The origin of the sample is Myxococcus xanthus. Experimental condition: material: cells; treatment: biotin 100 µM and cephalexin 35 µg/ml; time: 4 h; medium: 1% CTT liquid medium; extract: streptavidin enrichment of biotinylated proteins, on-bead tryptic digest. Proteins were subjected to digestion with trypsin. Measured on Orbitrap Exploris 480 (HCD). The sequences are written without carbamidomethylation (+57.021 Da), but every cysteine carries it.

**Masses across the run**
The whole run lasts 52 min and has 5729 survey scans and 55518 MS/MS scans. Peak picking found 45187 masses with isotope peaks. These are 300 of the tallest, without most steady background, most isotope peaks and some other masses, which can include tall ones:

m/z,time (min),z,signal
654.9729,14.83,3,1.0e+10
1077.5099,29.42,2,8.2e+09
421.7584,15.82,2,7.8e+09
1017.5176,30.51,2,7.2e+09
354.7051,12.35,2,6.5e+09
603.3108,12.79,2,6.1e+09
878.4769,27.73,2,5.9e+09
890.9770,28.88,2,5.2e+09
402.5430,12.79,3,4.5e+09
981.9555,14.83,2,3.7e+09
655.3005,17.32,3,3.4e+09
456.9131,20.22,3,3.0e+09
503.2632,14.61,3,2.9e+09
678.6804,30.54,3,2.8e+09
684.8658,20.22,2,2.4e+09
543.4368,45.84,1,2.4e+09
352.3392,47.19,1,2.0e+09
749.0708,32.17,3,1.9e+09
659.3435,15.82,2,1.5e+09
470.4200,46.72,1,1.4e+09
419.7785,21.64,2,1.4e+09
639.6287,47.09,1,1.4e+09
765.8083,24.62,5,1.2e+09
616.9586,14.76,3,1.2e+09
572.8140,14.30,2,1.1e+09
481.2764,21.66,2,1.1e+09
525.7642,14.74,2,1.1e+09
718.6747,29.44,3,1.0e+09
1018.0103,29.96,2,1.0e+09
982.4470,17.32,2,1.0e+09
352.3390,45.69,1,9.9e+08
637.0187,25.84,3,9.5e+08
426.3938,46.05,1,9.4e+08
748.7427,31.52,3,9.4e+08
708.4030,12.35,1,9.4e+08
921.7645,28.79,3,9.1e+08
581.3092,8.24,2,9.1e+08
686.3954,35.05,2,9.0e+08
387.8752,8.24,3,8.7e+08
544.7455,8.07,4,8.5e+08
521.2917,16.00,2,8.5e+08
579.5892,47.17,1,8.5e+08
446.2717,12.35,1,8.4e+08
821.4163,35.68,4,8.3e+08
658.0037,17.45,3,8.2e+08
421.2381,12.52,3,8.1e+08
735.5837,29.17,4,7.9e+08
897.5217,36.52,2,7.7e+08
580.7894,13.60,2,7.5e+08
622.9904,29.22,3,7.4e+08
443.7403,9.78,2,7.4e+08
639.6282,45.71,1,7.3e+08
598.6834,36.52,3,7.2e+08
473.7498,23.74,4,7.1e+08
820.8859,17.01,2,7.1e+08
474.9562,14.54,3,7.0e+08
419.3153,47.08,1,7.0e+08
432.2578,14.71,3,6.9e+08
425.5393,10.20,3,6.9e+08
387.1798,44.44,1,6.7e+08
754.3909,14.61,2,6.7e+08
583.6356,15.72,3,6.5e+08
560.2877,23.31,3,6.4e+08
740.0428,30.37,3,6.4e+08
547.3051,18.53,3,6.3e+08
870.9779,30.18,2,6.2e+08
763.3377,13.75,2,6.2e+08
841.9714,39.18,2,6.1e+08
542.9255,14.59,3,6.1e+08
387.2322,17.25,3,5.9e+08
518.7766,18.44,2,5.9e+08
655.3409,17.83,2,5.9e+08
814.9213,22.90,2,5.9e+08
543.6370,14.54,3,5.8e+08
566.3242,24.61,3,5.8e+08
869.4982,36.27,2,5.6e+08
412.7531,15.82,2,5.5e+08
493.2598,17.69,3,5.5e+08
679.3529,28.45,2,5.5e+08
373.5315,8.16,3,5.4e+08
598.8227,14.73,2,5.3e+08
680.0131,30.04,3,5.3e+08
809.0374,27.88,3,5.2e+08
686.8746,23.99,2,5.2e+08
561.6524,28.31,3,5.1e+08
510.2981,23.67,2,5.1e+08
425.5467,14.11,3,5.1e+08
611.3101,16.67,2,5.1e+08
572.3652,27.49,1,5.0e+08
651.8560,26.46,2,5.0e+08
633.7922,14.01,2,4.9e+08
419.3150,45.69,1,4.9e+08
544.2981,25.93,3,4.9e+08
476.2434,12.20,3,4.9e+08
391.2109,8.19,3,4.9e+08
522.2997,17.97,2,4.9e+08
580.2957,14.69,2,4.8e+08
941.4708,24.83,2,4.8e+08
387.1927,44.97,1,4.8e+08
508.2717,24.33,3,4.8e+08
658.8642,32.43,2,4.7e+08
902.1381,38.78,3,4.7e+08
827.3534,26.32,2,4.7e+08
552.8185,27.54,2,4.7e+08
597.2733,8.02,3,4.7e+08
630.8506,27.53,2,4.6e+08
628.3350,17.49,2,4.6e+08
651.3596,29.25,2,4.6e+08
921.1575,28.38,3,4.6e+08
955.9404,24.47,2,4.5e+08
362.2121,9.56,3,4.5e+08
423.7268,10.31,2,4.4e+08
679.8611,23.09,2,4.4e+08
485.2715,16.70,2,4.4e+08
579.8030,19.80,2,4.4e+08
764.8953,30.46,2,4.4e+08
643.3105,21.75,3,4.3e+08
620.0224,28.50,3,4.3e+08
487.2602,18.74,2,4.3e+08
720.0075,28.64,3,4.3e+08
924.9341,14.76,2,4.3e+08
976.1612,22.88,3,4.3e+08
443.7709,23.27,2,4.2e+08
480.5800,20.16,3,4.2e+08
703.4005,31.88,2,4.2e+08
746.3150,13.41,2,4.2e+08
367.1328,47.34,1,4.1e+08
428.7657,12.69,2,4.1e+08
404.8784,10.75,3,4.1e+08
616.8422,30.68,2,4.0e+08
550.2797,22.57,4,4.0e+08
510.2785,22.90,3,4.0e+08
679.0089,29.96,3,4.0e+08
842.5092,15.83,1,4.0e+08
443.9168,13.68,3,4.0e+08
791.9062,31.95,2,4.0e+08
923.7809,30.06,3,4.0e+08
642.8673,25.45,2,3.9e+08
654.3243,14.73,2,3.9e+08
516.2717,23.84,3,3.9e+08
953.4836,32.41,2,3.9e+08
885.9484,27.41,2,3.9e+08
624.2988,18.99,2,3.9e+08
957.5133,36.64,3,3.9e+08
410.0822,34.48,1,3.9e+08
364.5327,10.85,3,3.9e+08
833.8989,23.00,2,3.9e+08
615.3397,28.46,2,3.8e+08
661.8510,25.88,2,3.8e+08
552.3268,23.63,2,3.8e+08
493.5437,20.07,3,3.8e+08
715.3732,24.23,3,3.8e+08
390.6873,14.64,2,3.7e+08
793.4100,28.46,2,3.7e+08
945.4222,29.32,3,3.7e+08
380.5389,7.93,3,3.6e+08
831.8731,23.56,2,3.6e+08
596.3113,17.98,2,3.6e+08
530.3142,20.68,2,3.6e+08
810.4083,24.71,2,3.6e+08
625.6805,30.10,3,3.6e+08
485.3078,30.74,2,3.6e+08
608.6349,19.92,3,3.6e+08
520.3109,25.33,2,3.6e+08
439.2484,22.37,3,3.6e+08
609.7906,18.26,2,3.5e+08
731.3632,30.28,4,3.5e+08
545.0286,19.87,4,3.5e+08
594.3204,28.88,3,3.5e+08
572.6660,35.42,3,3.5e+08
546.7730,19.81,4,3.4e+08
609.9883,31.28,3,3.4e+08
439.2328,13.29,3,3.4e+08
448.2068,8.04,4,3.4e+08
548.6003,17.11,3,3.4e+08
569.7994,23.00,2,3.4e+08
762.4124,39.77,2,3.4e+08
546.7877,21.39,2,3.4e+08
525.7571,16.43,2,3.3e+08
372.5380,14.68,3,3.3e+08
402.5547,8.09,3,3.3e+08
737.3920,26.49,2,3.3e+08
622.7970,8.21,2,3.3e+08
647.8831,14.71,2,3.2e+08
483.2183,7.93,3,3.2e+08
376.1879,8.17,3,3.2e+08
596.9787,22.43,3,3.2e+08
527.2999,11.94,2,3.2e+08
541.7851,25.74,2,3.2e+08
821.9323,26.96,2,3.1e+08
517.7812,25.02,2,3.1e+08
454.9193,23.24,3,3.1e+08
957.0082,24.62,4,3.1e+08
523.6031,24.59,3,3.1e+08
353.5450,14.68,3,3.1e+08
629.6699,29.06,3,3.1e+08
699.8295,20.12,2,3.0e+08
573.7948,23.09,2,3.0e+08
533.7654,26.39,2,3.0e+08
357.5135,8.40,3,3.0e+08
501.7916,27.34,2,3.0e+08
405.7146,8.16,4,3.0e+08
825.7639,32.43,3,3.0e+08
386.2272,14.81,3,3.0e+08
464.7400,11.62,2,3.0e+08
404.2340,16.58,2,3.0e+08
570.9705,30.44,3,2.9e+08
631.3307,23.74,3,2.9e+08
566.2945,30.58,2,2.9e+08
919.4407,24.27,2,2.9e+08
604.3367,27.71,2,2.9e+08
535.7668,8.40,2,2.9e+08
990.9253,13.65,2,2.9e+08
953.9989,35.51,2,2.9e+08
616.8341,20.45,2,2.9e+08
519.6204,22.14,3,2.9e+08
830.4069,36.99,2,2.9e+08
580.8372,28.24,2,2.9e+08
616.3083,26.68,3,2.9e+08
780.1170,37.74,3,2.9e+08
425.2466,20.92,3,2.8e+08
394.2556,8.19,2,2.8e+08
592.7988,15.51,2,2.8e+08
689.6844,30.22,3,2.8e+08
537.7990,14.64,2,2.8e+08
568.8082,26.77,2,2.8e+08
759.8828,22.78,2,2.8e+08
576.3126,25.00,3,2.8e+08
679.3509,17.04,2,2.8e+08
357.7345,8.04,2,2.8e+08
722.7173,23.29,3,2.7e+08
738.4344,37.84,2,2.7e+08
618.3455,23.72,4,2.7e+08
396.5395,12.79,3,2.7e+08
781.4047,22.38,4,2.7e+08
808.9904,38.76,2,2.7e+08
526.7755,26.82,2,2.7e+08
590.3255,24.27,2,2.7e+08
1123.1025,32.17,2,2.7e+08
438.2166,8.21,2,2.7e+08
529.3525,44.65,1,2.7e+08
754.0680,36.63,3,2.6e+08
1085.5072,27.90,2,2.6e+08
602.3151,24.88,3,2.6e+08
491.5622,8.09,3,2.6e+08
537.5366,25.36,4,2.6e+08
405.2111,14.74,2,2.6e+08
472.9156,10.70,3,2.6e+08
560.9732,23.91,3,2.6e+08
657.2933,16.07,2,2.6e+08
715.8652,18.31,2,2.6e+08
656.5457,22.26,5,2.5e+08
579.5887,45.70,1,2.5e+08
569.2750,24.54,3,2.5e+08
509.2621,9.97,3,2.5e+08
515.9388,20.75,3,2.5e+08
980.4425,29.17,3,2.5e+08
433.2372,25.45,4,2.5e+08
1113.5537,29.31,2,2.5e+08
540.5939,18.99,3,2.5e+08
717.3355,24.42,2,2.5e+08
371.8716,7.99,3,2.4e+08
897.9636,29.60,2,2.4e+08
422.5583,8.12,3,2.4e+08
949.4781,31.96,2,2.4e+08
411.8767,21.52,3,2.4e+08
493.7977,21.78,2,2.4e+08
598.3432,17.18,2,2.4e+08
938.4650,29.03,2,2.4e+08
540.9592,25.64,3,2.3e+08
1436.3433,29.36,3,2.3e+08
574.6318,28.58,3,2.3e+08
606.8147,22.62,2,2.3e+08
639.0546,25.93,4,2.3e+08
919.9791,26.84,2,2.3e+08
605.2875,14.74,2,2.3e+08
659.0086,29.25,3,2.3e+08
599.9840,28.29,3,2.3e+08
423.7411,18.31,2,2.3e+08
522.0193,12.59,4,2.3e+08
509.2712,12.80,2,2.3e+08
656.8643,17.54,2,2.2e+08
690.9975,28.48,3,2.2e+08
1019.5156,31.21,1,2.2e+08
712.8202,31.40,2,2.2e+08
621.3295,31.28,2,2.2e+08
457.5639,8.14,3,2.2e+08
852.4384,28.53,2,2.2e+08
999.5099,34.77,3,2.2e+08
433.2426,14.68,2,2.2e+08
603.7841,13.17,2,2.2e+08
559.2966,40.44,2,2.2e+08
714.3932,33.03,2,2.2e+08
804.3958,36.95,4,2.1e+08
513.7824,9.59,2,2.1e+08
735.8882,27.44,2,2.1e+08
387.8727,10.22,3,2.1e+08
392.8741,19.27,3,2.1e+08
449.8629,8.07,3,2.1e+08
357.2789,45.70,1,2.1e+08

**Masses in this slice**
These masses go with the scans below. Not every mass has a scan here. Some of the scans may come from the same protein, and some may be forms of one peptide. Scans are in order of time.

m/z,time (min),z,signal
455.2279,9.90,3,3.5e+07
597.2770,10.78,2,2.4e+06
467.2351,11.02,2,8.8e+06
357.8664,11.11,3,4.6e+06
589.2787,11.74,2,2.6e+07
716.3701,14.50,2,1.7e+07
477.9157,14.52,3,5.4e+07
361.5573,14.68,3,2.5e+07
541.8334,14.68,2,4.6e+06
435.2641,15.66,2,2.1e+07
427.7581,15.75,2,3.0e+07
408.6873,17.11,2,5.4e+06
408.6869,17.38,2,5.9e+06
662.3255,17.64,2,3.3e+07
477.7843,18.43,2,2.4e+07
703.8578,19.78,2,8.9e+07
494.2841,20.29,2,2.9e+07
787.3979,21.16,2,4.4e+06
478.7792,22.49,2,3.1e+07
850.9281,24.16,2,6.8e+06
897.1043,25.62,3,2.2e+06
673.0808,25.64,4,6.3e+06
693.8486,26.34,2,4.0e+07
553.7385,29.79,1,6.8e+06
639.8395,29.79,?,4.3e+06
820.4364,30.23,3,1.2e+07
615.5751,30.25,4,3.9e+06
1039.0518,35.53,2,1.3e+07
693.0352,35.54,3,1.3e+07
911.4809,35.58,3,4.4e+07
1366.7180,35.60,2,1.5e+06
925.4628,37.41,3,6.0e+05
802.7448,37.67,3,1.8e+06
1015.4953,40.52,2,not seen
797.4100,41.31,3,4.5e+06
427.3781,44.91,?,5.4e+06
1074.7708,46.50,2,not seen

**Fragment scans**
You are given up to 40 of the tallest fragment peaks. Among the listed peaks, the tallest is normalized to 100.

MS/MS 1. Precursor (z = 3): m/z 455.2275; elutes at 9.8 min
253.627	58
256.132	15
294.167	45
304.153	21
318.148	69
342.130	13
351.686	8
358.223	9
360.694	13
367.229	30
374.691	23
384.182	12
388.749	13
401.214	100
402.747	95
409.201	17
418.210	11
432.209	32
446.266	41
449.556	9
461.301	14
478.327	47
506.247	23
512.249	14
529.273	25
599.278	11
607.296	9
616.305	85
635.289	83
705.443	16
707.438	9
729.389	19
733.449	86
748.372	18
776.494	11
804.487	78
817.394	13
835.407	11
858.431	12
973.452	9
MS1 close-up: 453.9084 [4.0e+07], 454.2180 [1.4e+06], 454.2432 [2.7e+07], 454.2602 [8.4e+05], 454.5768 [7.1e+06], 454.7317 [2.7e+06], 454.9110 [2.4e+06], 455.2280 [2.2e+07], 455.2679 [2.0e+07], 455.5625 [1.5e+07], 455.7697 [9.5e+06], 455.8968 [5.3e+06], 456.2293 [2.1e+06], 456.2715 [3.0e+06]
Labelled peaks: b4(2+) at 253.627 | y4-H2O(2+) at 256.132 | b2 at 294.167 | b5(2+) at 318.148 | int. PDE at 342.130 | b6(2+) at 374.691 | y3 at 401.214 | b7-H2O(2+) at 409.201 | b7(2+) at 418.210 | prec-NH3(3+) at 449.556 | b4 at 506.247 | y4-NH3 at 512.249 | y4 at 529.273 | y5-NH3 at 599.278 | a5 at 607.296 | y5 at 616.305 | b5 at 635.289 | y6 at 729.389 | b6 at 748.372 | b7-H2O at 817.394 | b7 at 835.407 | y7 at 858.431 | y8 at 973.452
Suggested sequence: RHPDELSQPER (confidence 99%)

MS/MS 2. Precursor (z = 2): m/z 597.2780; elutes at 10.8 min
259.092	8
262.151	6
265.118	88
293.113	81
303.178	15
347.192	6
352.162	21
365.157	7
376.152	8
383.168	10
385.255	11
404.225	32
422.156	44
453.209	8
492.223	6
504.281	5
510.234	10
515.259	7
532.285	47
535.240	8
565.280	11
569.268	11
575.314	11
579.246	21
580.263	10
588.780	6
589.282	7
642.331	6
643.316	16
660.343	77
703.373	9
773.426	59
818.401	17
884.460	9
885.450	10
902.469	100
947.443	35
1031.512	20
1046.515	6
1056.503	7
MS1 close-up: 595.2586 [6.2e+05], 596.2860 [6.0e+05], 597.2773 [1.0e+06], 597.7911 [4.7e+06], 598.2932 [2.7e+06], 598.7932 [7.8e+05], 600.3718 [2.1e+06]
Labelled peaks: y2 at 262.151 | b3 at 376.152 | y4 at 504.281 | prec-CH4SO(2+) at 565.280 | y5 at 575.314 | y6 at 703.373 | y7 at 818.401 | y8 at 947.443 | y9 at 1046.515
Suggested sequence: M[+15.9949]VEDQAELSR (confidence 90%)

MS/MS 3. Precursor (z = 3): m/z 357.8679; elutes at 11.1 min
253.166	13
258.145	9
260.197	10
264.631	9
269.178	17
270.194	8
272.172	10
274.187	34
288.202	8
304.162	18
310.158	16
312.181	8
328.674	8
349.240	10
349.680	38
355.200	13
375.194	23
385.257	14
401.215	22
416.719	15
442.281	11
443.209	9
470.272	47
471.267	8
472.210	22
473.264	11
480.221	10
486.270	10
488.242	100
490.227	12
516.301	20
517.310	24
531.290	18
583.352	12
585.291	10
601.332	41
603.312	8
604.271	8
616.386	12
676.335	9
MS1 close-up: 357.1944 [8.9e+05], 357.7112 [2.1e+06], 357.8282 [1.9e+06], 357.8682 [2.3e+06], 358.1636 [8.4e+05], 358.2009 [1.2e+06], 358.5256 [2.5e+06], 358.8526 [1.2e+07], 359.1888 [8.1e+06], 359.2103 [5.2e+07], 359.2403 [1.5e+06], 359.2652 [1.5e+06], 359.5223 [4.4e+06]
Labelled peaks: b2-NH3 at 253.166 | b2 at 270.194 | y2 at 304.162 | y3 at 375.194 | b4 at 470.272 | y4-NH3 at 472.210 | b5 at 583.352 | y5-NH3 at 585.291
Suggested sequence: LRAELNAER (confidence 80%); something unlisted (confidence 20%)

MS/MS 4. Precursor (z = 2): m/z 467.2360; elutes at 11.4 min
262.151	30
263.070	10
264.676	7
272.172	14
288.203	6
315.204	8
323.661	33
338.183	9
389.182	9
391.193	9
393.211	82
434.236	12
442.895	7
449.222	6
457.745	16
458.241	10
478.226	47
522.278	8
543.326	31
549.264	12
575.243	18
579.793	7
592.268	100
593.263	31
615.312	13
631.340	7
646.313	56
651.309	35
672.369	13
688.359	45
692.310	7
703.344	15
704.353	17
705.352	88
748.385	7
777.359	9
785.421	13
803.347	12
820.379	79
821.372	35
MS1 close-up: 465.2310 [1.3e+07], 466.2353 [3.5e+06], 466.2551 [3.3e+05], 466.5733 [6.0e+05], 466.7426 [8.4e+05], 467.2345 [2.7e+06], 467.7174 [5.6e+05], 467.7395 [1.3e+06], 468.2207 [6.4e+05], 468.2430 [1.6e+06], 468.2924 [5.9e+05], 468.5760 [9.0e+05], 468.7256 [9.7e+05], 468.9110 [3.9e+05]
Labelled peaks: y2 at 262.151 | y3 at 391.193 | y4 at 478.226 | y5-NH3 at 575.243 | y5 at 592.268 | y6 at 705.352 | y7-NH3 at 803.347 | y7 at 820.379
Suggested sequence: LDINSESR (confidence 99%)

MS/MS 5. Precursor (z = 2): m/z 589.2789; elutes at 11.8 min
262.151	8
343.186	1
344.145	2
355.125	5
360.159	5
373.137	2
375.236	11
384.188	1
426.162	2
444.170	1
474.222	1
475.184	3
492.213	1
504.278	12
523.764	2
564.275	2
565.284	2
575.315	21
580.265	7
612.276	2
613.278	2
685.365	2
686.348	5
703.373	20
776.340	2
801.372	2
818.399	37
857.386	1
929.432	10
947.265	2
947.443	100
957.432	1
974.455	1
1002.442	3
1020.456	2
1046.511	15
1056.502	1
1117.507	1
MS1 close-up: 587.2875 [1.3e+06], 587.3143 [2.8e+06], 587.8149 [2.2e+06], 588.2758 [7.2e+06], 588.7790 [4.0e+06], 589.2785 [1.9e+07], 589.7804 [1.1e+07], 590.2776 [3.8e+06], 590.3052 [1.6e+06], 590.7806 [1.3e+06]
Compared with scan 2, the neutral mass is about 16.00 Da lighter. The peaks in common include that scan's y2, y4, y5, y6, y7, y8 and y9. Shifted by that mass: that scan's b3 to 360.159.
Labelled peaks: y2 at 262.151 | y6-H2O(2+) at 343.186 | int. VED at 344.145 | int. EDQ-H2O at 355.125 | b3 at 360.159 | int. EDQ at 373.137 | y3 at 375.236 | int. EDQA at 444.170 | y8(2+) at 474.222 | b4 at 475.184 | y4 at 504.278 | y9(2+) at 523.764 | y5 at 575.315 | y6-H2O at 685.365 | y6-NH3 at 686.348 | y6 at 703.373 | y7-NH3 at 801.372 | y7 at 818.399 | y8-H2O at 929.432 | y8 at 947.443 | y9 at 1046.511
Suggested sequence: MVEDQAELSR (confidence 99%)

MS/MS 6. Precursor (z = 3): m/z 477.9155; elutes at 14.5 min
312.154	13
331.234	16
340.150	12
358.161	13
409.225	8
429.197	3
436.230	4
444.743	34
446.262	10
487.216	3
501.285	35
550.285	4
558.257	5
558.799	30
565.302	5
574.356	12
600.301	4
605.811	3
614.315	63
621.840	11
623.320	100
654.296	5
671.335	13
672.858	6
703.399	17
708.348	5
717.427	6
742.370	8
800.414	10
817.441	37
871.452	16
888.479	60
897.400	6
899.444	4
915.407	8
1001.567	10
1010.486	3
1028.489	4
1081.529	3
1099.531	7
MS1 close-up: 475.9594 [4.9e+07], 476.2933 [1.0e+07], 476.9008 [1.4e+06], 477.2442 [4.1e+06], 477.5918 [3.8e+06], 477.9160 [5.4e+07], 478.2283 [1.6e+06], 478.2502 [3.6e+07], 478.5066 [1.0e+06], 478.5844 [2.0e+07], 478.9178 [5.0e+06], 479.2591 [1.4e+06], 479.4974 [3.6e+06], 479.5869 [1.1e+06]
Labelled peaks: y3 at 331.234 | int. EDI-H2O at 340.150 | int. EDI at 358.161 | y7(2+) at 409.225 | int. EDIA at 429.197 | y8-NH3(2+) at 436.230 | y8(2+) at 444.743 | y4 at 446.262 | int. NEKD at 487.216 | y9(2+) at 501.285 | y10-NH3(2+) at 550.285 | y10(2+) at 558.799 | y5 at 574.356 | y11-H2O(2+) at 614.315 | y11(2+) at 623.320 | y12(2+) at 672.858 | y6 at 703.399 | y7-NH3 at 800.414 | y7 at 817.441 | y8-NH3 at 871.452 | y8 at 888.479 | y9 at 1001.567
Suggested sequence: SVEDIANEKDLAK (confidence 99%)

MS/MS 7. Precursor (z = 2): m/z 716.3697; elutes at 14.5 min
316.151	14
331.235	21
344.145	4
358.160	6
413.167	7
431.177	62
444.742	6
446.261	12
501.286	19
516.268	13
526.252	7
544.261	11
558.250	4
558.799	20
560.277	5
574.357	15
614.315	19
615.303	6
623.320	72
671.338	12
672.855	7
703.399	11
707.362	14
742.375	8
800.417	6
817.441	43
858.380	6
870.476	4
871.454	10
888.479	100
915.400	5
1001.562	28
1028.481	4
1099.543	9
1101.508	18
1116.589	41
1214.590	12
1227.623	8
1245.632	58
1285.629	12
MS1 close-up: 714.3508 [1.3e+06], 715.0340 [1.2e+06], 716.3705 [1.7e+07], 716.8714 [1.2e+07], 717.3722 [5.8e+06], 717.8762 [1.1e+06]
The same neutral mass as scan 6, in a different charge state and at about the same time. Recurring here: that scan's y7, y8, y8(2+), y9, y9(2+), y10(2+), y11(2+) and y12(2+).
Labelled peaks: b3 at 316.151 | y3 at 331.235 | int. VED at 344.145 | int. EDI at 358.160 | b4-H2O at 413.167 | b4 at 431.177 | y8(2+) at 444.742 | y4 at 446.261 | y9(2+) at 501.286 | a5 at 516.268 | b5-H2O at 526.252 | b5 at 544.261 | y10(2+) at 558.799 | y5 at 574.357 | y11-H2O(2+) at 614.315 | b6 at 615.303 | y11(2+) at 623.320 | y12(2+) at 672.855 | y6 at 703.399 | prec-H2O(2+) at 707.362 | y7-NH3 at 800.417 | y7 at 817.441 | b8 at 858.380 | y8-H2O at 870.476 | y8-NH3 at 871.454 | y8 at 888.479 | y9 at 1001.562 | b10 at 1101.508 | y10 at 1116.589 | b11 at 1214.590 | y11-H2O at 1227.623 | y11 at 1245.632 | b12 at 1285.629
Suggested sequence: SVEDIANEKDLAK (confidence 99%)

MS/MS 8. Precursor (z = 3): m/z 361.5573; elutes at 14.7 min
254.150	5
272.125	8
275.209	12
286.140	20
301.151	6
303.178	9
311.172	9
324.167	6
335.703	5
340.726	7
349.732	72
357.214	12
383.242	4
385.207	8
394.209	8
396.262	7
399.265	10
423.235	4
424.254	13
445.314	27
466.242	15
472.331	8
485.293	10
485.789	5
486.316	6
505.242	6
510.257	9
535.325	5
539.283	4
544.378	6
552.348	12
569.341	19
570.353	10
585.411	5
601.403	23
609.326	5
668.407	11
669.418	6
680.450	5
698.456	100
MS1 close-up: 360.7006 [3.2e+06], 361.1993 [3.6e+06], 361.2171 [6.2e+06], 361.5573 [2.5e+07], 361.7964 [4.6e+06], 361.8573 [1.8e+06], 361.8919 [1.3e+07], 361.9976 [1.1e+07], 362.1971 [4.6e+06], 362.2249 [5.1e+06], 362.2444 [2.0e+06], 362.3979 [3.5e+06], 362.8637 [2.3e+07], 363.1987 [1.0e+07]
Labelled peaks: int. VPG at 254.150 | int. GDV at 272.125 | y2 at 275.209 | b3 at 286.140 | int. PGVG at 311.172 | y7(2+) at 349.732 | a4 at 357.214 | b4 at 385.207 | y8(2+) at 399.265 | int. PGVGI at 424.254 | y4 at 445.314 | y10(2+) at 485.293 | b6 at 539.283 | y5 at 544.378 | int. PGVGIK at 552.348 | y6 at 601.403 | y7 at 698.456
Suggested sequence: LGDVPGVGIKK (confidence 99%)

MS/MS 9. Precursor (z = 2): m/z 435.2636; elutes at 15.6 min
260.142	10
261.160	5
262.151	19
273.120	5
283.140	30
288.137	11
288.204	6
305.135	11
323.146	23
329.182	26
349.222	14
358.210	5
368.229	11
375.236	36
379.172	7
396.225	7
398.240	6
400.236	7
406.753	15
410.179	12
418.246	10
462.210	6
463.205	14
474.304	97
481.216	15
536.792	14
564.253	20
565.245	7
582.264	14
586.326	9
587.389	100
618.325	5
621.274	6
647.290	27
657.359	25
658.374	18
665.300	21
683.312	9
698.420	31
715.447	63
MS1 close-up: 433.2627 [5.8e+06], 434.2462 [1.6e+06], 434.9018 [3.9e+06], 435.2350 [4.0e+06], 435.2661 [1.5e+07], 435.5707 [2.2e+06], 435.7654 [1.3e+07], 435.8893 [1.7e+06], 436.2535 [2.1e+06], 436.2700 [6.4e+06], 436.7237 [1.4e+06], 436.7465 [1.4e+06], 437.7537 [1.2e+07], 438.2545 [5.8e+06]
Labelled peaks: y2 at 262.151 | b3 at 283.140 | y6-H2O(2+) at 349.222 | y3-NH3 at 358.210 | a4 at 368.229 | y3 at 375.236 | b4 at 396.225 | y7-NH3(2+) at 398.240 | y7(2+) at 406.753 | y4 at 474.304 | y5 at 587.389 | y6-NH3 at 698.420 | y6 at 715.447
Suggested sequence: GPQIVLSR (confidence 99%)

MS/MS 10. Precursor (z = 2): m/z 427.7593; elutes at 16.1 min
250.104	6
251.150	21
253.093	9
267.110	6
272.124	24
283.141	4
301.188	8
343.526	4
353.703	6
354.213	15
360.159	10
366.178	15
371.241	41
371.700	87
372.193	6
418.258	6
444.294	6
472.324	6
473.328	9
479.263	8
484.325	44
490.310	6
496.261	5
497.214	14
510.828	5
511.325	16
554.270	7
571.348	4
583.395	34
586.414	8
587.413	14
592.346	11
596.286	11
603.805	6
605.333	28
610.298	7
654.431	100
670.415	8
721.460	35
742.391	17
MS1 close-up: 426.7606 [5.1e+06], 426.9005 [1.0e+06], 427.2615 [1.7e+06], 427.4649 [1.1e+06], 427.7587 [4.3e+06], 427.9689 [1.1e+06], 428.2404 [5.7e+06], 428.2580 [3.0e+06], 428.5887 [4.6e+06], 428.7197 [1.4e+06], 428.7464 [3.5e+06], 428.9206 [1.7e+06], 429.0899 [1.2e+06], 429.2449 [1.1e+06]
Labelled peaks: b3 at 272.124 | y3-NH3 at 354.213 | y3 at 371.241 | y4 at 484.325 | y5 at 583.395 | y6 at 654.431
Suggested sequence: AEAVLPVR (confidence 99%)
Probably co-isolated: IHDLMVK, 2+, precursor 428.24. Ions: b2 at 251.150 | b3 at 366.178 | b4 at 479.263 | y4 at 490.310 | y5 at 605.333 | b5 at 610.298 | y6 at 742.391

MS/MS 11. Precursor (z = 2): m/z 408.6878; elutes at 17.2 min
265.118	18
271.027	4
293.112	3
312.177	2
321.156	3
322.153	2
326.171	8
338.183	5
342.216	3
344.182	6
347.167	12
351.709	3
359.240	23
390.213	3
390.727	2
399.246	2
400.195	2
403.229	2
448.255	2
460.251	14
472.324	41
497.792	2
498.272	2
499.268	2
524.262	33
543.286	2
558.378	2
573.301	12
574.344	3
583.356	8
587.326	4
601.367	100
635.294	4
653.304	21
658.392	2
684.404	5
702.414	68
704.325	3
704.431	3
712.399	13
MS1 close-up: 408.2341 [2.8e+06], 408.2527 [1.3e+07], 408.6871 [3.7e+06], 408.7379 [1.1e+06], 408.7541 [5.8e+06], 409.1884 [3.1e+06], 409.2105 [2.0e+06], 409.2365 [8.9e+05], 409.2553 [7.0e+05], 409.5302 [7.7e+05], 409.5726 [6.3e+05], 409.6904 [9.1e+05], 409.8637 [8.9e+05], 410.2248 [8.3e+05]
Labelled peaks: a2 at 265.118 | b2 at 293.112 | y5 at 524.262 | b6 at 635.294 | y6 at 653.304
Suggested sequence: YELGTAY (confidence 75%); something unlisted (confidence 25%)

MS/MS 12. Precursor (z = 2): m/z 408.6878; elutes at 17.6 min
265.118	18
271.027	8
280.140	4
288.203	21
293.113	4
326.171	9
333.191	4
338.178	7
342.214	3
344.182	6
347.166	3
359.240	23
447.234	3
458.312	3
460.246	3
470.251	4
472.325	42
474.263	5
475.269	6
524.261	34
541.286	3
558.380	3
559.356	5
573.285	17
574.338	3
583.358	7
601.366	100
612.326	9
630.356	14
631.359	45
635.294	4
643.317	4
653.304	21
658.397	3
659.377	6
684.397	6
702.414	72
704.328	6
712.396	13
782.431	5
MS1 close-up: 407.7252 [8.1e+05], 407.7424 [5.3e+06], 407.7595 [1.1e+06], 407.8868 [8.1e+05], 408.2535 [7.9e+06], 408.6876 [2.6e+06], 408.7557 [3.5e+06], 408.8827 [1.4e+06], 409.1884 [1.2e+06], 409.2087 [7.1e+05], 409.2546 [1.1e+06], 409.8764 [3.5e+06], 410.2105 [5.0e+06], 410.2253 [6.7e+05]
Labelled peaks: no assignments
Suggested sequence: none found

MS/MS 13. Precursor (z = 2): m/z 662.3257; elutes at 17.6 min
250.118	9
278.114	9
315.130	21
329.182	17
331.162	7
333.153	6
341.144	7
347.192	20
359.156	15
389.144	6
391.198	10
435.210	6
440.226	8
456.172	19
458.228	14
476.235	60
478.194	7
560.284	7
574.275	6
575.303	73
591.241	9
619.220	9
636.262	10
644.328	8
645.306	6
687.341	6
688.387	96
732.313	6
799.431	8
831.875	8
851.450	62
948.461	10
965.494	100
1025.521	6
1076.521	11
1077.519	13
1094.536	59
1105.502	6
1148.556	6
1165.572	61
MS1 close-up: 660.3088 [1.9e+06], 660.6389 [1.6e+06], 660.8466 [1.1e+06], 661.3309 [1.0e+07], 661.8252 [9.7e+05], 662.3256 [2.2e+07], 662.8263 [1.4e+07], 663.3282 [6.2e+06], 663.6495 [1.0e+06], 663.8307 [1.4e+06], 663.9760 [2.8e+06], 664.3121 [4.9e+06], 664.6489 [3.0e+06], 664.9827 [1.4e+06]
Labelled peaks: int. NY-CO at 250.118 | int. NY at 278.114 | int. AEN at 315.130 | y3-H2O at 329.182 | a4 at 331.162 | b4-H2O at 341.144 | y3 at 347.192 | b4 at 359.156 | int. NYL at 391.198 | b5-NH3 at 456.172 | y4-H2O at 458.228 | y4 at 476.235 | int. AENY at 478.194 | y5 at 575.303 | b6 at 636.262 | y6 at 688.387 | b7-NH3 at 732.313 | y7 at 851.450 | y8-NH3 at 948.461 | y8 at 965.494 | y9-H2O at 1076.521 | y9-NH3 at 1077.519 | y9 at 1094.536 | y10-NH3 at 1148.556 | y10 at 1165.572
Suggested sequence: SAAENYLVEEAK (confidence 99%)

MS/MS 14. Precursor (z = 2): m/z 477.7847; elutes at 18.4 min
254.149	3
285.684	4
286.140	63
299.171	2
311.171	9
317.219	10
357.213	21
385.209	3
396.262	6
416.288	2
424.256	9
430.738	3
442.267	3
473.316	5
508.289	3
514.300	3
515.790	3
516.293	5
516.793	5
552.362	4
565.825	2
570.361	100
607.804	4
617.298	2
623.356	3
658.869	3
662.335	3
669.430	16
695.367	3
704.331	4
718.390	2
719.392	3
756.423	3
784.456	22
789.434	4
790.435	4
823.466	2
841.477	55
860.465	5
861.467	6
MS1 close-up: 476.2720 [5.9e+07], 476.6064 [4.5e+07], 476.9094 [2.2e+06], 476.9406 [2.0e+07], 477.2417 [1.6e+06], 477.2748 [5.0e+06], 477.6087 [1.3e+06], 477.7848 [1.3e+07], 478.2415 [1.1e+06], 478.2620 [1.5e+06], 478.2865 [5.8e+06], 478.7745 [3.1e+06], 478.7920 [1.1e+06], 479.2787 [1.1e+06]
Compared with scan 8, this peptide measures about 128.10 Da lighter. Shared peaks include scan 8's b3 and b4. Shifted by that mass, divided by the ion's charge: scan 8's y4 to 317.219 (y3 here), y5 to 416.288 (y4 here), y7 to 570.361 (y6 here), y7(2+) to 285.684 (y6(2+) here).
Labelled peaks: int. VPG at 254.149 | y6(2+) at 285.684 | b3 at 286.140 | int. PGVG at 311.171 | y3 at 317.219 | a4 at 357.213 | b4 at 385.209 | y4 at 416.288 | int. PGVGI at 424.256 | y6 at 570.361 | y7 at 669.430 | b8 at 695.367 | y8 at 784.456 | y9-H2O at 823.466 | y9 at 841.477
Suggested sequence: LGDVPGVGIK (confidence 99%)

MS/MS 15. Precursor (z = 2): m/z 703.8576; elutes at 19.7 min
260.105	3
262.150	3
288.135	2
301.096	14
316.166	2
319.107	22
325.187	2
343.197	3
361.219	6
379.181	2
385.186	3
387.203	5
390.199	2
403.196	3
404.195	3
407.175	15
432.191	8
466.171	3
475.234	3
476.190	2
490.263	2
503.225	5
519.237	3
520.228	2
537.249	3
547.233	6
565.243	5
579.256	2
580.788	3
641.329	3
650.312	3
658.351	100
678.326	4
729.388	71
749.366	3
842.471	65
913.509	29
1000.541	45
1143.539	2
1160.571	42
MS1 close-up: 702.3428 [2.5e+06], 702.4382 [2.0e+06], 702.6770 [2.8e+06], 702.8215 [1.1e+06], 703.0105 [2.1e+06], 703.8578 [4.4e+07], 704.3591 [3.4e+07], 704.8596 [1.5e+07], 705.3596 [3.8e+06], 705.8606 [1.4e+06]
Labelled peaks: int. VC at 260.105 | y2 at 262.150 | int. CSA-H2O at 301.096 | int. CSA at 319.107 | int. SALA at 343.197 | y3 at 361.219 | a3 at 379.181 | b3 at 407.175 | int. CSAL at 432.191 | y4 at 490.263 | a5 at 537.249 | b5-H2O at 547.233 | b5 at 565.243 | y11(2+) at 580.788 | y6-NH3 at 641.329 | y6 at 658.351 | b6 at 678.326 | y7 at 729.388 | b7 at 749.366 | y8 at 842.471 | y9 at 913.509 | y10 at 1000.541 | y11-NH3 at 1143.539 | y11 at 1160.571
Suggested sequence: FVCSALAPAEVSR (confidence 99%)

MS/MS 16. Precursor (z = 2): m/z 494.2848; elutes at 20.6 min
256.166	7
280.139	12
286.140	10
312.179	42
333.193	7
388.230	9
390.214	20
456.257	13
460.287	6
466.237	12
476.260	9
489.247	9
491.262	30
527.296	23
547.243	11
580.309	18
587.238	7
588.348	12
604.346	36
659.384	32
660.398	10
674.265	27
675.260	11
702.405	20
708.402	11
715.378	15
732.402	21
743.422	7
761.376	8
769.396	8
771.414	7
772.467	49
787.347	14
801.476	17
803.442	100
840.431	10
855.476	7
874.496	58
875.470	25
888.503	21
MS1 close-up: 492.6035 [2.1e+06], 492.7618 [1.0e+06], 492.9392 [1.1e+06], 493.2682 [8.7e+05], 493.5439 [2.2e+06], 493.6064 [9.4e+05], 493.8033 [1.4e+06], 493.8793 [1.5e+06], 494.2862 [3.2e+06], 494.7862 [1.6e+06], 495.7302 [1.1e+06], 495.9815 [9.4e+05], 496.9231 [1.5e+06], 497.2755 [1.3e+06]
Labelled peaks: b3 at 256.166 | y2 at 333.193 | y3 at 390.214 | y4 at 491.262 | y5 at 604.346 | y6-NH3 at 715.378 | y6 at 732.402 | y7 at 803.442
Suggested sequence: LAAQLTGWK (confidence 99%)

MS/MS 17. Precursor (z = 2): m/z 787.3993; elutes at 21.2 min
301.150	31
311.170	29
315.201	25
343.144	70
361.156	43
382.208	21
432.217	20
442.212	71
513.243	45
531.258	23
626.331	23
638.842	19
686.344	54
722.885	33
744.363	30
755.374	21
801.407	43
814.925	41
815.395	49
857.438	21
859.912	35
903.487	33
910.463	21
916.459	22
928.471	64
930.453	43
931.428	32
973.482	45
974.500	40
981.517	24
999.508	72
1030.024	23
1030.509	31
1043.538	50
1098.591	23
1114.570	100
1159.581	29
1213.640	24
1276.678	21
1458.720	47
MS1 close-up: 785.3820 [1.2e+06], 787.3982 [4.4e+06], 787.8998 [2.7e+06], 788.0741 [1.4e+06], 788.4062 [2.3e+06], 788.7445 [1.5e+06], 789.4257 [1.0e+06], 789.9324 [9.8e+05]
Labelled peaks: y3 at 315.201 | b4-H2O at 343.144 | b4 at 361.156 | b5-H2O at 442.212 | b6-H2O at 513.243 | b6 at 531.258 | b7-H2O at 626.331 | b8-H2O at 755.374 | y9 at 801.407 | y10 at 930.453 | y11 at 1043.538 | y12 at 1114.570 | y13 at 1213.640 | b16 at 1458.720
Suggested sequence: GAMTVALEGGAEATKAP (confidence 90%)

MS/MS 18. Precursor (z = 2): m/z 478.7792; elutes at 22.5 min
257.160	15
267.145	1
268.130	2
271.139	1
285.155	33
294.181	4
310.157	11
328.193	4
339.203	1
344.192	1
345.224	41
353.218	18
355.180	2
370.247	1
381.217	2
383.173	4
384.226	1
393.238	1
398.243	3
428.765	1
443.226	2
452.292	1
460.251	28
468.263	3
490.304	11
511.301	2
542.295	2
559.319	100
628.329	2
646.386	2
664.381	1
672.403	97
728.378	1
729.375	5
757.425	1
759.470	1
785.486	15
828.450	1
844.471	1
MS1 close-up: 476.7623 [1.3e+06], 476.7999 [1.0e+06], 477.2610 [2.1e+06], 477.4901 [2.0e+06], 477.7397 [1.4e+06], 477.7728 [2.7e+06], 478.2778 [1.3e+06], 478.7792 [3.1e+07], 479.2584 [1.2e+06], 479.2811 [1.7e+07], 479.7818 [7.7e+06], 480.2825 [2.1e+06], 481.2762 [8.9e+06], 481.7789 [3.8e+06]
Labelled peaks: a3 at 257.160 | b3-H2O at 267.145 | b3-NH3 at 268.130 | b3 at 285.155 | y3 at 345.224 | a4 at 370.247 | b4-NH3 at 381.217 | b4 at 398.243 | y4-NH3 at 443.226 | y4 at 460.251 | y5-NH3 at 542.295 | y5 at 559.319 | y6 at 672.403 | y7 at 785.486
Suggested sequence: GNIIVDLGR (confidence 99%)

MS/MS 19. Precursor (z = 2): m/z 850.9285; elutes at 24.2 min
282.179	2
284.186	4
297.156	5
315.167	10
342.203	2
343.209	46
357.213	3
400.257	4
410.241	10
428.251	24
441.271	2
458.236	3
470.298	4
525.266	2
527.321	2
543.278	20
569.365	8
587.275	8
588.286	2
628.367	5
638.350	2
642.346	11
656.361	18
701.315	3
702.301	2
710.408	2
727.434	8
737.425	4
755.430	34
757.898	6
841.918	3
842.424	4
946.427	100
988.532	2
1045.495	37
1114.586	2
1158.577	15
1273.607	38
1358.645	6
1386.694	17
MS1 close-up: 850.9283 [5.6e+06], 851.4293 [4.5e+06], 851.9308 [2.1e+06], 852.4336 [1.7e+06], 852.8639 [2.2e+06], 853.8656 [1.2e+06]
Labelled peaks: b3-H2O at 297.156 | b3 at 315.167 | int. IDI at 342.203 | y3 at 343.209 | int. KID at 357.213 | a4 at 400.257 | b4-H2O at 410.241 | b4 at 428.251 | int. IDIV at 441.271 | y4 at 458.236 | int. KIDI at 470.298 | b5-H2O at 525.266 | b5 at 543.278 | y5 at 587.275 | a6 at 628.367 | b6-H2O at 638.350 | b6 at 656.361 | y6 at 702.301 | a7 at 727.434 | b7-H2O at 737.425 | b7 at 755.430 | y13(2+) at 757.898 | prec-H2O(2+) at 841.918 | prec-H2O(2+)+i at 842.424 | y8 at 946.427 | y9 at 1045.495 | b10 at 1114.586 | y10 at 1158.577 | y11 at 1273.607 | b12 at 1358.645 | y12 at 1386.694
Suggested sequence: GEKIDIVPFDEDPAR (confidence 99%)

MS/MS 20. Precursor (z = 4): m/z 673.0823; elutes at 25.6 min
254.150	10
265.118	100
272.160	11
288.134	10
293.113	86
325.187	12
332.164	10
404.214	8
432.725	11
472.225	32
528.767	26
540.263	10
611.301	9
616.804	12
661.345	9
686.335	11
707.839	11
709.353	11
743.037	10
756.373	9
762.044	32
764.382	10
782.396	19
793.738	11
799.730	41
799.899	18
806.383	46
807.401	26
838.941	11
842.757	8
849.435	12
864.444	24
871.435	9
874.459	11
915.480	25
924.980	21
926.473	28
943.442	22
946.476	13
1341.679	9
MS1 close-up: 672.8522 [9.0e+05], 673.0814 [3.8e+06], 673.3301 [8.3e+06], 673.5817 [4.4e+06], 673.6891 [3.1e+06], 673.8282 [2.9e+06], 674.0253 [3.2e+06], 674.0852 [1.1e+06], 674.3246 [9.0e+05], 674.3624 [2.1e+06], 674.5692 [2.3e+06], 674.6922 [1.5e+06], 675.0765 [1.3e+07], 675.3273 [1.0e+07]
Labelled peaks: a2 at 265.118 | b2 at 293.113 | y8(2+) at 472.225 | y9(2+) at 528.767 | y13(2+) at 707.839 | y20(3+) at 709.353 | y21(3+) at 743.037 | y22(3+) at 762.044 | y14(2+) at 764.382 | y23(3+) at 799.730 | y15(2+) at 799.899 | y7 at 806.383 | y24(3+) at 842.757 | y16(2+) at 849.435 | y8 at 943.442 | y18(2+) at 946.476
Suggested sequence: YELGTAYGHVALGVSDIHGTCEAIR (confidence 99%)
Probably co-isolated: AVTALNQLCALGPVAGNHGR, 3+, precursor 673.69. Ions: b3 at 272.160 | y5 at 540.263 | y6 at 611.301 | y9 at 864.444

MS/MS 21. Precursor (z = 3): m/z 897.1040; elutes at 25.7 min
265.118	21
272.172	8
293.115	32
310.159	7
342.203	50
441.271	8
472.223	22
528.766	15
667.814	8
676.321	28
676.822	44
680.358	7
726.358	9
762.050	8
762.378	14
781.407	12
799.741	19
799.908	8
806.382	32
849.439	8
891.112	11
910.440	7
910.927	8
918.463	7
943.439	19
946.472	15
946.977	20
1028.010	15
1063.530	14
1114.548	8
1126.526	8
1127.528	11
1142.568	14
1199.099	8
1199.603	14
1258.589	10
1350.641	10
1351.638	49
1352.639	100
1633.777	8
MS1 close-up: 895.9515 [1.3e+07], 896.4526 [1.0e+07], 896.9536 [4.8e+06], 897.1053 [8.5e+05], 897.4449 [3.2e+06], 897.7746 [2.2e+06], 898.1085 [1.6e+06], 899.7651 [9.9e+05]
Same neutral mass as scan 20, in a different charge state and at about the same time. Recurring here: scan 20's y7, y8, y8(2+), y9(2+), y15(2+), y16(2+), y18(2+) and y23(3+).
Labelled peaks: a2 at 265.118 | b2 at 293.115 | y8(2+) at 472.223 | y9(2+) at 528.766 | y23(3+) at 799.741 | y15(2+) at 799.908 | y7 at 806.382 | y16(2+) at 849.439 | prec-H2O(3+) at 891.112 | y8 at 943.439 | y18(2+) at 946.472 | y18(2+)+i at 946.977 | y19(2+) at 1028.010 | y20(2+) at 1063.530 | y22(2+) at 1142.568 | y23(2+) at 1199.099 | y23(2+)+i at 1199.603 | y11 at 1258.589 | b16 at 1633.777
Suggested sequence: YELGTAYGHVALGVSDIHGTCEAIR (confidence 90%)

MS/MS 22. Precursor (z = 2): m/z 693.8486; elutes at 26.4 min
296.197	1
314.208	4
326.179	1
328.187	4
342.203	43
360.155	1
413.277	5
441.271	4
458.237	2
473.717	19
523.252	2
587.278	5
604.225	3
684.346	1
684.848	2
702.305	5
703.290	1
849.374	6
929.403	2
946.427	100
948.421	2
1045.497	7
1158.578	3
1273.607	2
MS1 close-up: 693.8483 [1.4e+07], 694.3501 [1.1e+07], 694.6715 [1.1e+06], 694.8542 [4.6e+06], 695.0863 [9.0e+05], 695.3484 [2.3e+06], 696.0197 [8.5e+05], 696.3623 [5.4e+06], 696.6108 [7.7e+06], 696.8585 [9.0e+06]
Compared with scan 19, this peptide measures about 314.16 Da lighter. The peaks in common include scan 19's y4, y5, y6, y8, y9, y10 and y11. Moved by the same mass: scan 19's b6 to 342.203 (b3 here), b7 to 441.271 (b4 here).
Labelled peaks: a3 at 314.208 | y3-NH3 at 326.179 | int. DIV at 328.187 | b3 at 342.203 | int. PFD at 360.155 | a4 at 413.277 | b4 at 441.271 | y4 at 458.237 | y8(2+) at 473.717 | y9(2+) at 523.252 | y5 at 587.278 | int. PFDED at 604.225 | prec-H2O(2+) at 684.848 | y6 at 702.305 | y7 at 849.374 | y8-NH3 at 929.403 | y8 at 946.427 | y9 at 1045.497 | y10 at 1158.578 | y11 at 1273.607
Suggested sequence: IDIVPFDEDPAR (confidence 99%)

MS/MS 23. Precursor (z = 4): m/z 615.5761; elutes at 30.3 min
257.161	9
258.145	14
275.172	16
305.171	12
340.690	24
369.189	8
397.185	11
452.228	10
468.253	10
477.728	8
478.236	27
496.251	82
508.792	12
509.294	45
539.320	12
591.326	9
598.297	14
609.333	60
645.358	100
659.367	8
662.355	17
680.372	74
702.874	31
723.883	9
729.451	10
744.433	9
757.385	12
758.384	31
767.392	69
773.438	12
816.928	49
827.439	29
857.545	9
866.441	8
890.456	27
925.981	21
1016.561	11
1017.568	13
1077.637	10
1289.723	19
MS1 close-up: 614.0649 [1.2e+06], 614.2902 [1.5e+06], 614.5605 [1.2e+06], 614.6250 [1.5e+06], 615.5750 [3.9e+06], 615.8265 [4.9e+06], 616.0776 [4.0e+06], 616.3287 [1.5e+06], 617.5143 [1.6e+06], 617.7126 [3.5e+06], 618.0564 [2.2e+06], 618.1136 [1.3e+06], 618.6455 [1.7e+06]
Labelled peaks: y2-H2O at 257.161 | y2-NH3 at 258.145 | y2 at 275.172 | b6(2+) at 305.171 | b7(2+) at 340.690 | a4 at 369.189 | b4 at 397.185 | a5 at 468.253 | b5-H2O at 478.236 | b5 at 496.251 | y9(2+) at 539.320 | b6-H2O at 591.326 | b6 at 609.333 | y11(2+) at 645.358 | b7-H2O at 662.355 | b7 at 680.372 | y12(2+) at 702.874 | y6 at 729.451 | y13-H2O(2+) at 758.384 | y13(2+) at 767.392 | y14(2+) at 816.928 | b8 at 827.439 | y7 at 857.545 | y15(2+) at 890.456 | y16(2+) at 925.981 | y9 at 1077.637 | y11 at 1289.723
Suggested sequence: HGTTVIAFVEDPDGYKVELIQK (confidence 99%)

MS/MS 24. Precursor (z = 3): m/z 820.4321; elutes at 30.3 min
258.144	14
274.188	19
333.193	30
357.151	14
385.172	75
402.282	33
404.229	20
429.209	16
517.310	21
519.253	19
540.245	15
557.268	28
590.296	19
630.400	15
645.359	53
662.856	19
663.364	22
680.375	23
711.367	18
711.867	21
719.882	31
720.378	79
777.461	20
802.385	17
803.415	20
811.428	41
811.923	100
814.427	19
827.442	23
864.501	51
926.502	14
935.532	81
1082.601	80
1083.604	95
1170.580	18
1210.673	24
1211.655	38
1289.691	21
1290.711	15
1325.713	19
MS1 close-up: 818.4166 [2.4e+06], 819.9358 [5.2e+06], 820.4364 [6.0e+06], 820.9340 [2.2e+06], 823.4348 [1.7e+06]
The same neutral mass as scan 23, in a different charge state and at about the same time. The peaks in common include scan 23's b7, b8 and y11(2+).
Labelled peaks: y2-NH3 at 258.144 | y11(2+) at 645.359 | b7 at 680.375 | prec-H2O(3+) at 814.427 | b8 at 827.442 | b9 at 926.502 | b11 at 1170.580 | y11 at 1289.691
Suggested sequence: HGTTVIAFVEDPDGYKVELIQK (confidence 60%); something unlisted (confidence 40%)

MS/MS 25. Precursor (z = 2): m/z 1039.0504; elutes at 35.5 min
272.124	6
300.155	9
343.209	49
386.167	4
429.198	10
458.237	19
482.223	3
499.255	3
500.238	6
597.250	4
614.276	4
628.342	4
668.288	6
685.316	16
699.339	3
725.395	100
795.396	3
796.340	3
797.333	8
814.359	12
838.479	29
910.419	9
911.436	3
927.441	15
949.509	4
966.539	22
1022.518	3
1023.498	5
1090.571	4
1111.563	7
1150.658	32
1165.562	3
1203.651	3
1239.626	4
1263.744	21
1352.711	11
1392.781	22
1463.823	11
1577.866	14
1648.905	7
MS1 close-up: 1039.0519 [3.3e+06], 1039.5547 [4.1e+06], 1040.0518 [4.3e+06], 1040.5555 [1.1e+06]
Labelled peaks: int. AEA at 272.124 | b3 at 300.155 | y3 at 343.209 | int. AEAN at 386.167 | b4 at 429.198 | y4 at 458.237 | b5-H2O at 482.223 | b5 at 500.238 | b6-NH3 at 597.250 | b6 at 614.276 | y6 at 628.342 | b7-NH3 at 668.288 | b7 at 685.316 | y7 at 725.395 | b8-H2O at 796.340 | b8-NH3 at 797.333 | b8 at 814.359 | y8 at 838.479 | b9-NH3 at 910.419 | b9 at 927.441 | y9-NH3 at 949.509 | y9 at 966.539 | b10-H2O at 1022.518 | b10-NH3 at 1023.498 | b11 at 1111.563 | y11 at 1150.658 | b12 at 1239.626 | y12 at 1263.744 | b13 at 1352.711 | y13 at 1392.781 | y14 at 1463.823 | y15 at 1577.866 | y16 at 1648.905
Suggested sequence: DIAEANAELLAQLPGIDPAR (confidence 99%)

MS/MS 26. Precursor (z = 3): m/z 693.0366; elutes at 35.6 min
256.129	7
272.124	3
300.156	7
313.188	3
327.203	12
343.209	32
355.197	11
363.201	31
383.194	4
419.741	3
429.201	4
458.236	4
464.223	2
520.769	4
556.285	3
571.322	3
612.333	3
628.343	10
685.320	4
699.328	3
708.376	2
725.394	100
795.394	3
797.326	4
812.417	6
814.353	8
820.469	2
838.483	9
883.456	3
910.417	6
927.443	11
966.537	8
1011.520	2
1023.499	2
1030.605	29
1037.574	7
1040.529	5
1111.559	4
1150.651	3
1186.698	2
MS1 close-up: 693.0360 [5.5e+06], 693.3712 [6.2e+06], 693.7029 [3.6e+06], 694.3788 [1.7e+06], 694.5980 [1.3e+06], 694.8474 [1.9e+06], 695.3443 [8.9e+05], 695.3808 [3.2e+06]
Same neutral mass as scan 25, at another charge and at about the same time. Recurring here: scan 25's b11, y3, y4, y6, y7, y8, y9 and y11.
Labelled peaks: int. AEA at 272.124 | b3 at 300.156 | int. LAQ at 313.188 | y3 at 343.209 | y7(2+) at 363.201 | int. PGID at 383.194 | y8(2+) at 419.741 | b4 at 429.201 | y4 at 458.236 | y5 at 571.322 | y6 at 628.343 | b7 at 685.320 | y7-NH3 at 708.376 | y7 at 725.394 | b8-NH3 at 797.326 | b8 at 814.353 | y8-H2O at 820.469 | y8 at 838.483 | b9-NH3 at 910.417 | b9 at 927.443 | y9 at 966.537 | b10-NH3 at 1023.499 | y10 at 1037.574 | b10 at 1040.529 | b11 at 1111.559 | y11 at 1150.651
Suggested sequence: DIAEANAELLAQLPGIDPAR (confidence 99%)

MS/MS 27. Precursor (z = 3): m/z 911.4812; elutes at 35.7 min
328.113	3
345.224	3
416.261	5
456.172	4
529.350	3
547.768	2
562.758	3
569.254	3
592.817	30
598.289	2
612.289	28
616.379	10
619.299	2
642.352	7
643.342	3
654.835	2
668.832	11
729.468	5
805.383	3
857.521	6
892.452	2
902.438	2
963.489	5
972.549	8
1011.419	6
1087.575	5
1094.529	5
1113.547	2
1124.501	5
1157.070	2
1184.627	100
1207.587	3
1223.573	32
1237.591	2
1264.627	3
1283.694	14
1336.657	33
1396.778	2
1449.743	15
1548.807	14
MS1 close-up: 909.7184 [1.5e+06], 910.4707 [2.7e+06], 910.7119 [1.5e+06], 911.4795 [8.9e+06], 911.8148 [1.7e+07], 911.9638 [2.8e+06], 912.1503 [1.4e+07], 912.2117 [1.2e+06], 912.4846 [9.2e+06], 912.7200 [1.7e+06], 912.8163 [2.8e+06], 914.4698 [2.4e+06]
Labelled peaks: int. PDD at 328.113 | y3 at 345.224 | y4 at 416.261 | int. PDDQ at 456.172 | y5 at 529.350 | b10(2+) at 547.768 | int. PDDQL at 569.254 | y11(2+) at 592.817 | b11(2+) at 612.289 | y6 at 616.379 | y12(2+) at 642.352 | b12(2+) at 668.832 | y7 at 729.468 | y8 at 857.521 | b8 at 892.452 | b9 at 963.489 | y9 at 972.549 | y10 at 1087.575 | b10 at 1094.529 | y11 at 1184.627 | b11 at 1223.573 | y12 at 1283.694 | b12 at 1336.657 | y13 at 1396.778 | b13 at 1449.743 | b14 at 1548.807
Suggested sequence: VIIDEANHAMELIVPDDQLSLAIGR (confidence 99%)

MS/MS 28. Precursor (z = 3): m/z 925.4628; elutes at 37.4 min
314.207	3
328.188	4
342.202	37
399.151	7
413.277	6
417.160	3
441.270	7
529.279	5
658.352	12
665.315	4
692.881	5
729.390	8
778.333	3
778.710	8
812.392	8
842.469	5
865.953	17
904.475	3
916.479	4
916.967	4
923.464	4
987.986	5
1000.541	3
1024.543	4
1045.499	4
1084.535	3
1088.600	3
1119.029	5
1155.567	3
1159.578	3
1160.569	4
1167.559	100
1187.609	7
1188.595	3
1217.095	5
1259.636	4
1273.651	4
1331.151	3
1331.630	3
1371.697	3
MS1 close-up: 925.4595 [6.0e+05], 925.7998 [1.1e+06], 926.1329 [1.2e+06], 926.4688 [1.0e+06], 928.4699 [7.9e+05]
Relative to scan 15, this peptide measures about 1367.67 Da heavier. Shared peaks include that scan's y6, y7, y8, y10 and y11.
Labelled peaks: a3 at 314.207 | int. DIV at 328.188 | b3 at 342.202 | a4 at 413.277 | b4 at 441.270 | y6 at 658.352 | y7 at 729.390 | y8 at 842.469 | y16(2+) at 865.953 | y17(2+) at 923.464 | y18(2+) at 987.986 | y10 at 1000.541 | y19(2+) at 1045.499 | y20(2+) at 1119.029 | y11 at 1160.569 | y21(2+) at 1167.559 | y22(2+) at 1217.095 | y12 at 1259.636 | y24(2+) at 1331.151
Suggested sequence: IDIVPFDEDPARFVCSALAPAEVSR (confidence 99%)

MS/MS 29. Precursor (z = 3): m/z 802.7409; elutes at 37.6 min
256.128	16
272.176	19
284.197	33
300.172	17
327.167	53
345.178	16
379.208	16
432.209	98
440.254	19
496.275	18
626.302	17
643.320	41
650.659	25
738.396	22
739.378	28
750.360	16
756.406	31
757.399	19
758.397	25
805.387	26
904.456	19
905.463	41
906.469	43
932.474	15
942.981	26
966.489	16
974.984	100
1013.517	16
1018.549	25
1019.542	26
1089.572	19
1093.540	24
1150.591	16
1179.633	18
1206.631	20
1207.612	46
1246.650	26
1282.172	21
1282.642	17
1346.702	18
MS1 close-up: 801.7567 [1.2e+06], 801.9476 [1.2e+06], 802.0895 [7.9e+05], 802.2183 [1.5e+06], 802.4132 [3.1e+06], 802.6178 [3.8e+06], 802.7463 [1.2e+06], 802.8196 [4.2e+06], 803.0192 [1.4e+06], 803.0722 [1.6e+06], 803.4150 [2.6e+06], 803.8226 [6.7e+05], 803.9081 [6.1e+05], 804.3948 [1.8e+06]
Labelled peaks: b4-H2O at 327.167 | b4 at 345.178 | y3 at 379.208 | b5-H2O at 440.254 | y6 at 750.360 | y17-CH4SO(2+) at 942.981 | y17(2+) at 974.984 | y9 at 1093.540
Suggested sequence: SLGSLPGVNEM[+15.9949]LVETLYAHGFR (confidence 60%); something unlisted (confidence 40%)

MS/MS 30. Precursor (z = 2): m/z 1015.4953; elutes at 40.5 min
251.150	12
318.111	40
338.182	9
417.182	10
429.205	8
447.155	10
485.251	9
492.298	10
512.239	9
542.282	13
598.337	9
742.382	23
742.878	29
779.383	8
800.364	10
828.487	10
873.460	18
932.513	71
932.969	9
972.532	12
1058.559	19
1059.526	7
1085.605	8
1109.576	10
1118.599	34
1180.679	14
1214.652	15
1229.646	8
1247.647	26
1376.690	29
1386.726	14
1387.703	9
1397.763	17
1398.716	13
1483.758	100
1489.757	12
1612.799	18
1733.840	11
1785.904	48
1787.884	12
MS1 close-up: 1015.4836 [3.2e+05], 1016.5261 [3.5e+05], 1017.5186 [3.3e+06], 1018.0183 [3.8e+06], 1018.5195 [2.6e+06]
Labelled peaks: b3 at 318.111 | y2 at 338.182 | b4 at 417.182 | y3 at 485.251 | y4 at 598.337 | y12(2+) at 742.382 | y12(2+)+i at 742.878 | y6 at 873.460 | y7 at 972.532 | y8 at 1085.605 | y9 at 1214.652 | y12 at 1483.758 | y13 at 1612.799
Suggested sequence: GMEVEPGDELVFQIFYR with an M+1 precursor (confidence 99%)

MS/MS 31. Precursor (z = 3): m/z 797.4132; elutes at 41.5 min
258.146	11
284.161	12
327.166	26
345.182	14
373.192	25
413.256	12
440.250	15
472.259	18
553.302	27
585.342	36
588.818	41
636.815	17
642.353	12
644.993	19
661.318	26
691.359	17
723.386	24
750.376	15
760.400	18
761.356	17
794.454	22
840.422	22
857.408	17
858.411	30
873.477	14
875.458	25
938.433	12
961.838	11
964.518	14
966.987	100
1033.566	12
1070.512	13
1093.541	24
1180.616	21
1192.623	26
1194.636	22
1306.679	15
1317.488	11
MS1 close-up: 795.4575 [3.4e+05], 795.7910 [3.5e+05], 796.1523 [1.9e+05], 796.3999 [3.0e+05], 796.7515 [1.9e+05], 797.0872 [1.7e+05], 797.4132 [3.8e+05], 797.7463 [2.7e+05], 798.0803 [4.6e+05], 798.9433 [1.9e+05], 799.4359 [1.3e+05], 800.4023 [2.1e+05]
Labelled peaks: b3 at 258.146 | b4-H2O at 327.166 | b4 at 345.182 | b5-H2O at 440.250 | y6 at 750.376 | y14(2+) at 840.422 | y8 at 964.518 | y17(2+) at 966.987 | y9 at 1093.541 | b12-H2O at 1180.616 | y10 at 1192.623
Suggested sequence: SLGSLPGVNEMLVETLYAHGFR (confidence 90%)

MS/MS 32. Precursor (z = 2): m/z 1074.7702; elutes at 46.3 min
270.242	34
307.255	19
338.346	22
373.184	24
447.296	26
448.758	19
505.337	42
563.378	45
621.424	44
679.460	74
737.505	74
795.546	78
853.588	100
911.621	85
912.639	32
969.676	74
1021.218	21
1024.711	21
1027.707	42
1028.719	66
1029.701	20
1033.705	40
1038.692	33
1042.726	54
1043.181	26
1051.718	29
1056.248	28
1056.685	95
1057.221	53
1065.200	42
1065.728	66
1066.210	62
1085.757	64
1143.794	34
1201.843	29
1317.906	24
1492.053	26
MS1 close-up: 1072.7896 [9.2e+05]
Labelled peaks: no assignments
Suggested sequence: not identified

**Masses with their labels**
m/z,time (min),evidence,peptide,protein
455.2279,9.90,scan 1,RHPDELSQPER,nusA
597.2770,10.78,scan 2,M[+15.9949]VEDQAELSR,nusA
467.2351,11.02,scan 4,LDINSESR,nusA
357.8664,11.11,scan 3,LRAELNAER (uncertain),"nusA, if the peptide is right"
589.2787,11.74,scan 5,MVEDQAELSR,nusA
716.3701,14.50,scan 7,SVEDIANEKDLAK,nusA
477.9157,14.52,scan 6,SVEDIANEKDLAK,nusA
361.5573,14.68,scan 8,LGDVPGVGIKK,nusA
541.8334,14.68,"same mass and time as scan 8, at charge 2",LGDVPGVGIKK,nusA
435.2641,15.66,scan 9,GPQIVLSR,nusA
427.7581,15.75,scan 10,AEAVLPVR,nusA
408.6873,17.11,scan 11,YELGTAY (uncertain),"gloA, if the peptide is right"
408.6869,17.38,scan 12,unlabelled,-
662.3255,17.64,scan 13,SAAENYLVEEAK,nusA
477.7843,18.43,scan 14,LGDVPGVGIK,nusA
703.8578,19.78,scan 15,FVCSALAPAEVSR,nusA
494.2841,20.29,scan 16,LAAQLTGWK,nusA
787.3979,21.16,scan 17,GAMTVALEGGAEATKAP,nusA
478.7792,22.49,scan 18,GNIIVDLGR,nusA
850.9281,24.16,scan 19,GEKIDIVPFDEDPAR,nusA
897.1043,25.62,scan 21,YELGTAYGHVALGVSDIHGTCEAIR,gloA
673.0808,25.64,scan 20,YELGTAYGHVALGVSDIHGTCEAIR,gloA
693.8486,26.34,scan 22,IDIVPFDEDPAR,nusA
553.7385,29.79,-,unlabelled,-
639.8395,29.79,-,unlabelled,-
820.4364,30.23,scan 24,HGTTVIAFVEDPDGYKVELIQK (uncertain),"gloA, if the peptide is right"
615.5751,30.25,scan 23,HGTTVIAFVEDPDGYKVELIQK,gloA
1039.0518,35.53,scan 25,DIAEANAELLAQLPGIDPAR,nusA
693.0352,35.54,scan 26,DIAEANAELLAQLPGIDPAR,nusA
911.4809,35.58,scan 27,VIIDEANHAMELIVPDDQLSLAIGR,nusA
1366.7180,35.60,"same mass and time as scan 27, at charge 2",VIIDEANHAMELIVPDDQLSLAIGR,nusA
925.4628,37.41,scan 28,IDIVPFDEDPARFVCSALAPAEVSR,nusA
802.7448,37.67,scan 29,SLGSLPGVNEM[+15.9949]LVETLYAHGFR (uncertain),"nusA, if the peptide is right"
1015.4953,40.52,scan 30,GMEVEPGDELVFQIFYR with an M+1 precursor,nusA
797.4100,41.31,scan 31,SLGSLPGVNEMLVETLYAHGFR,nusA
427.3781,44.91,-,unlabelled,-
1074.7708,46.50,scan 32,unlabelled,-

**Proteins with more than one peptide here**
- Scans 1, 2, 4, 5, 6, 7, 8, 9, 10, 13, 14, 15, 16, 17, 18, 19, 22, 25, 26, 27, 28, 30 and 31: 20 peptides of Transcription termination/antitermination protein NusA (nusA, Q1DAM8). These scans cover residues 94-110, 183-199, 226-233, 302-354, 361-377, 388-409, 413-432, 444-453, 468-478, 500-523, 529-540 and 550-566 of its 566 residues. Scans 3 and 29 may belong here too.
- Scans 20, 21 and 23: 2 peptides of lactoylglutathione lyase (gloA, Q1DF23). These scans cover residues 66-90 and 105-126 of its 128 residues. Scans 11 and 24 may belong here too.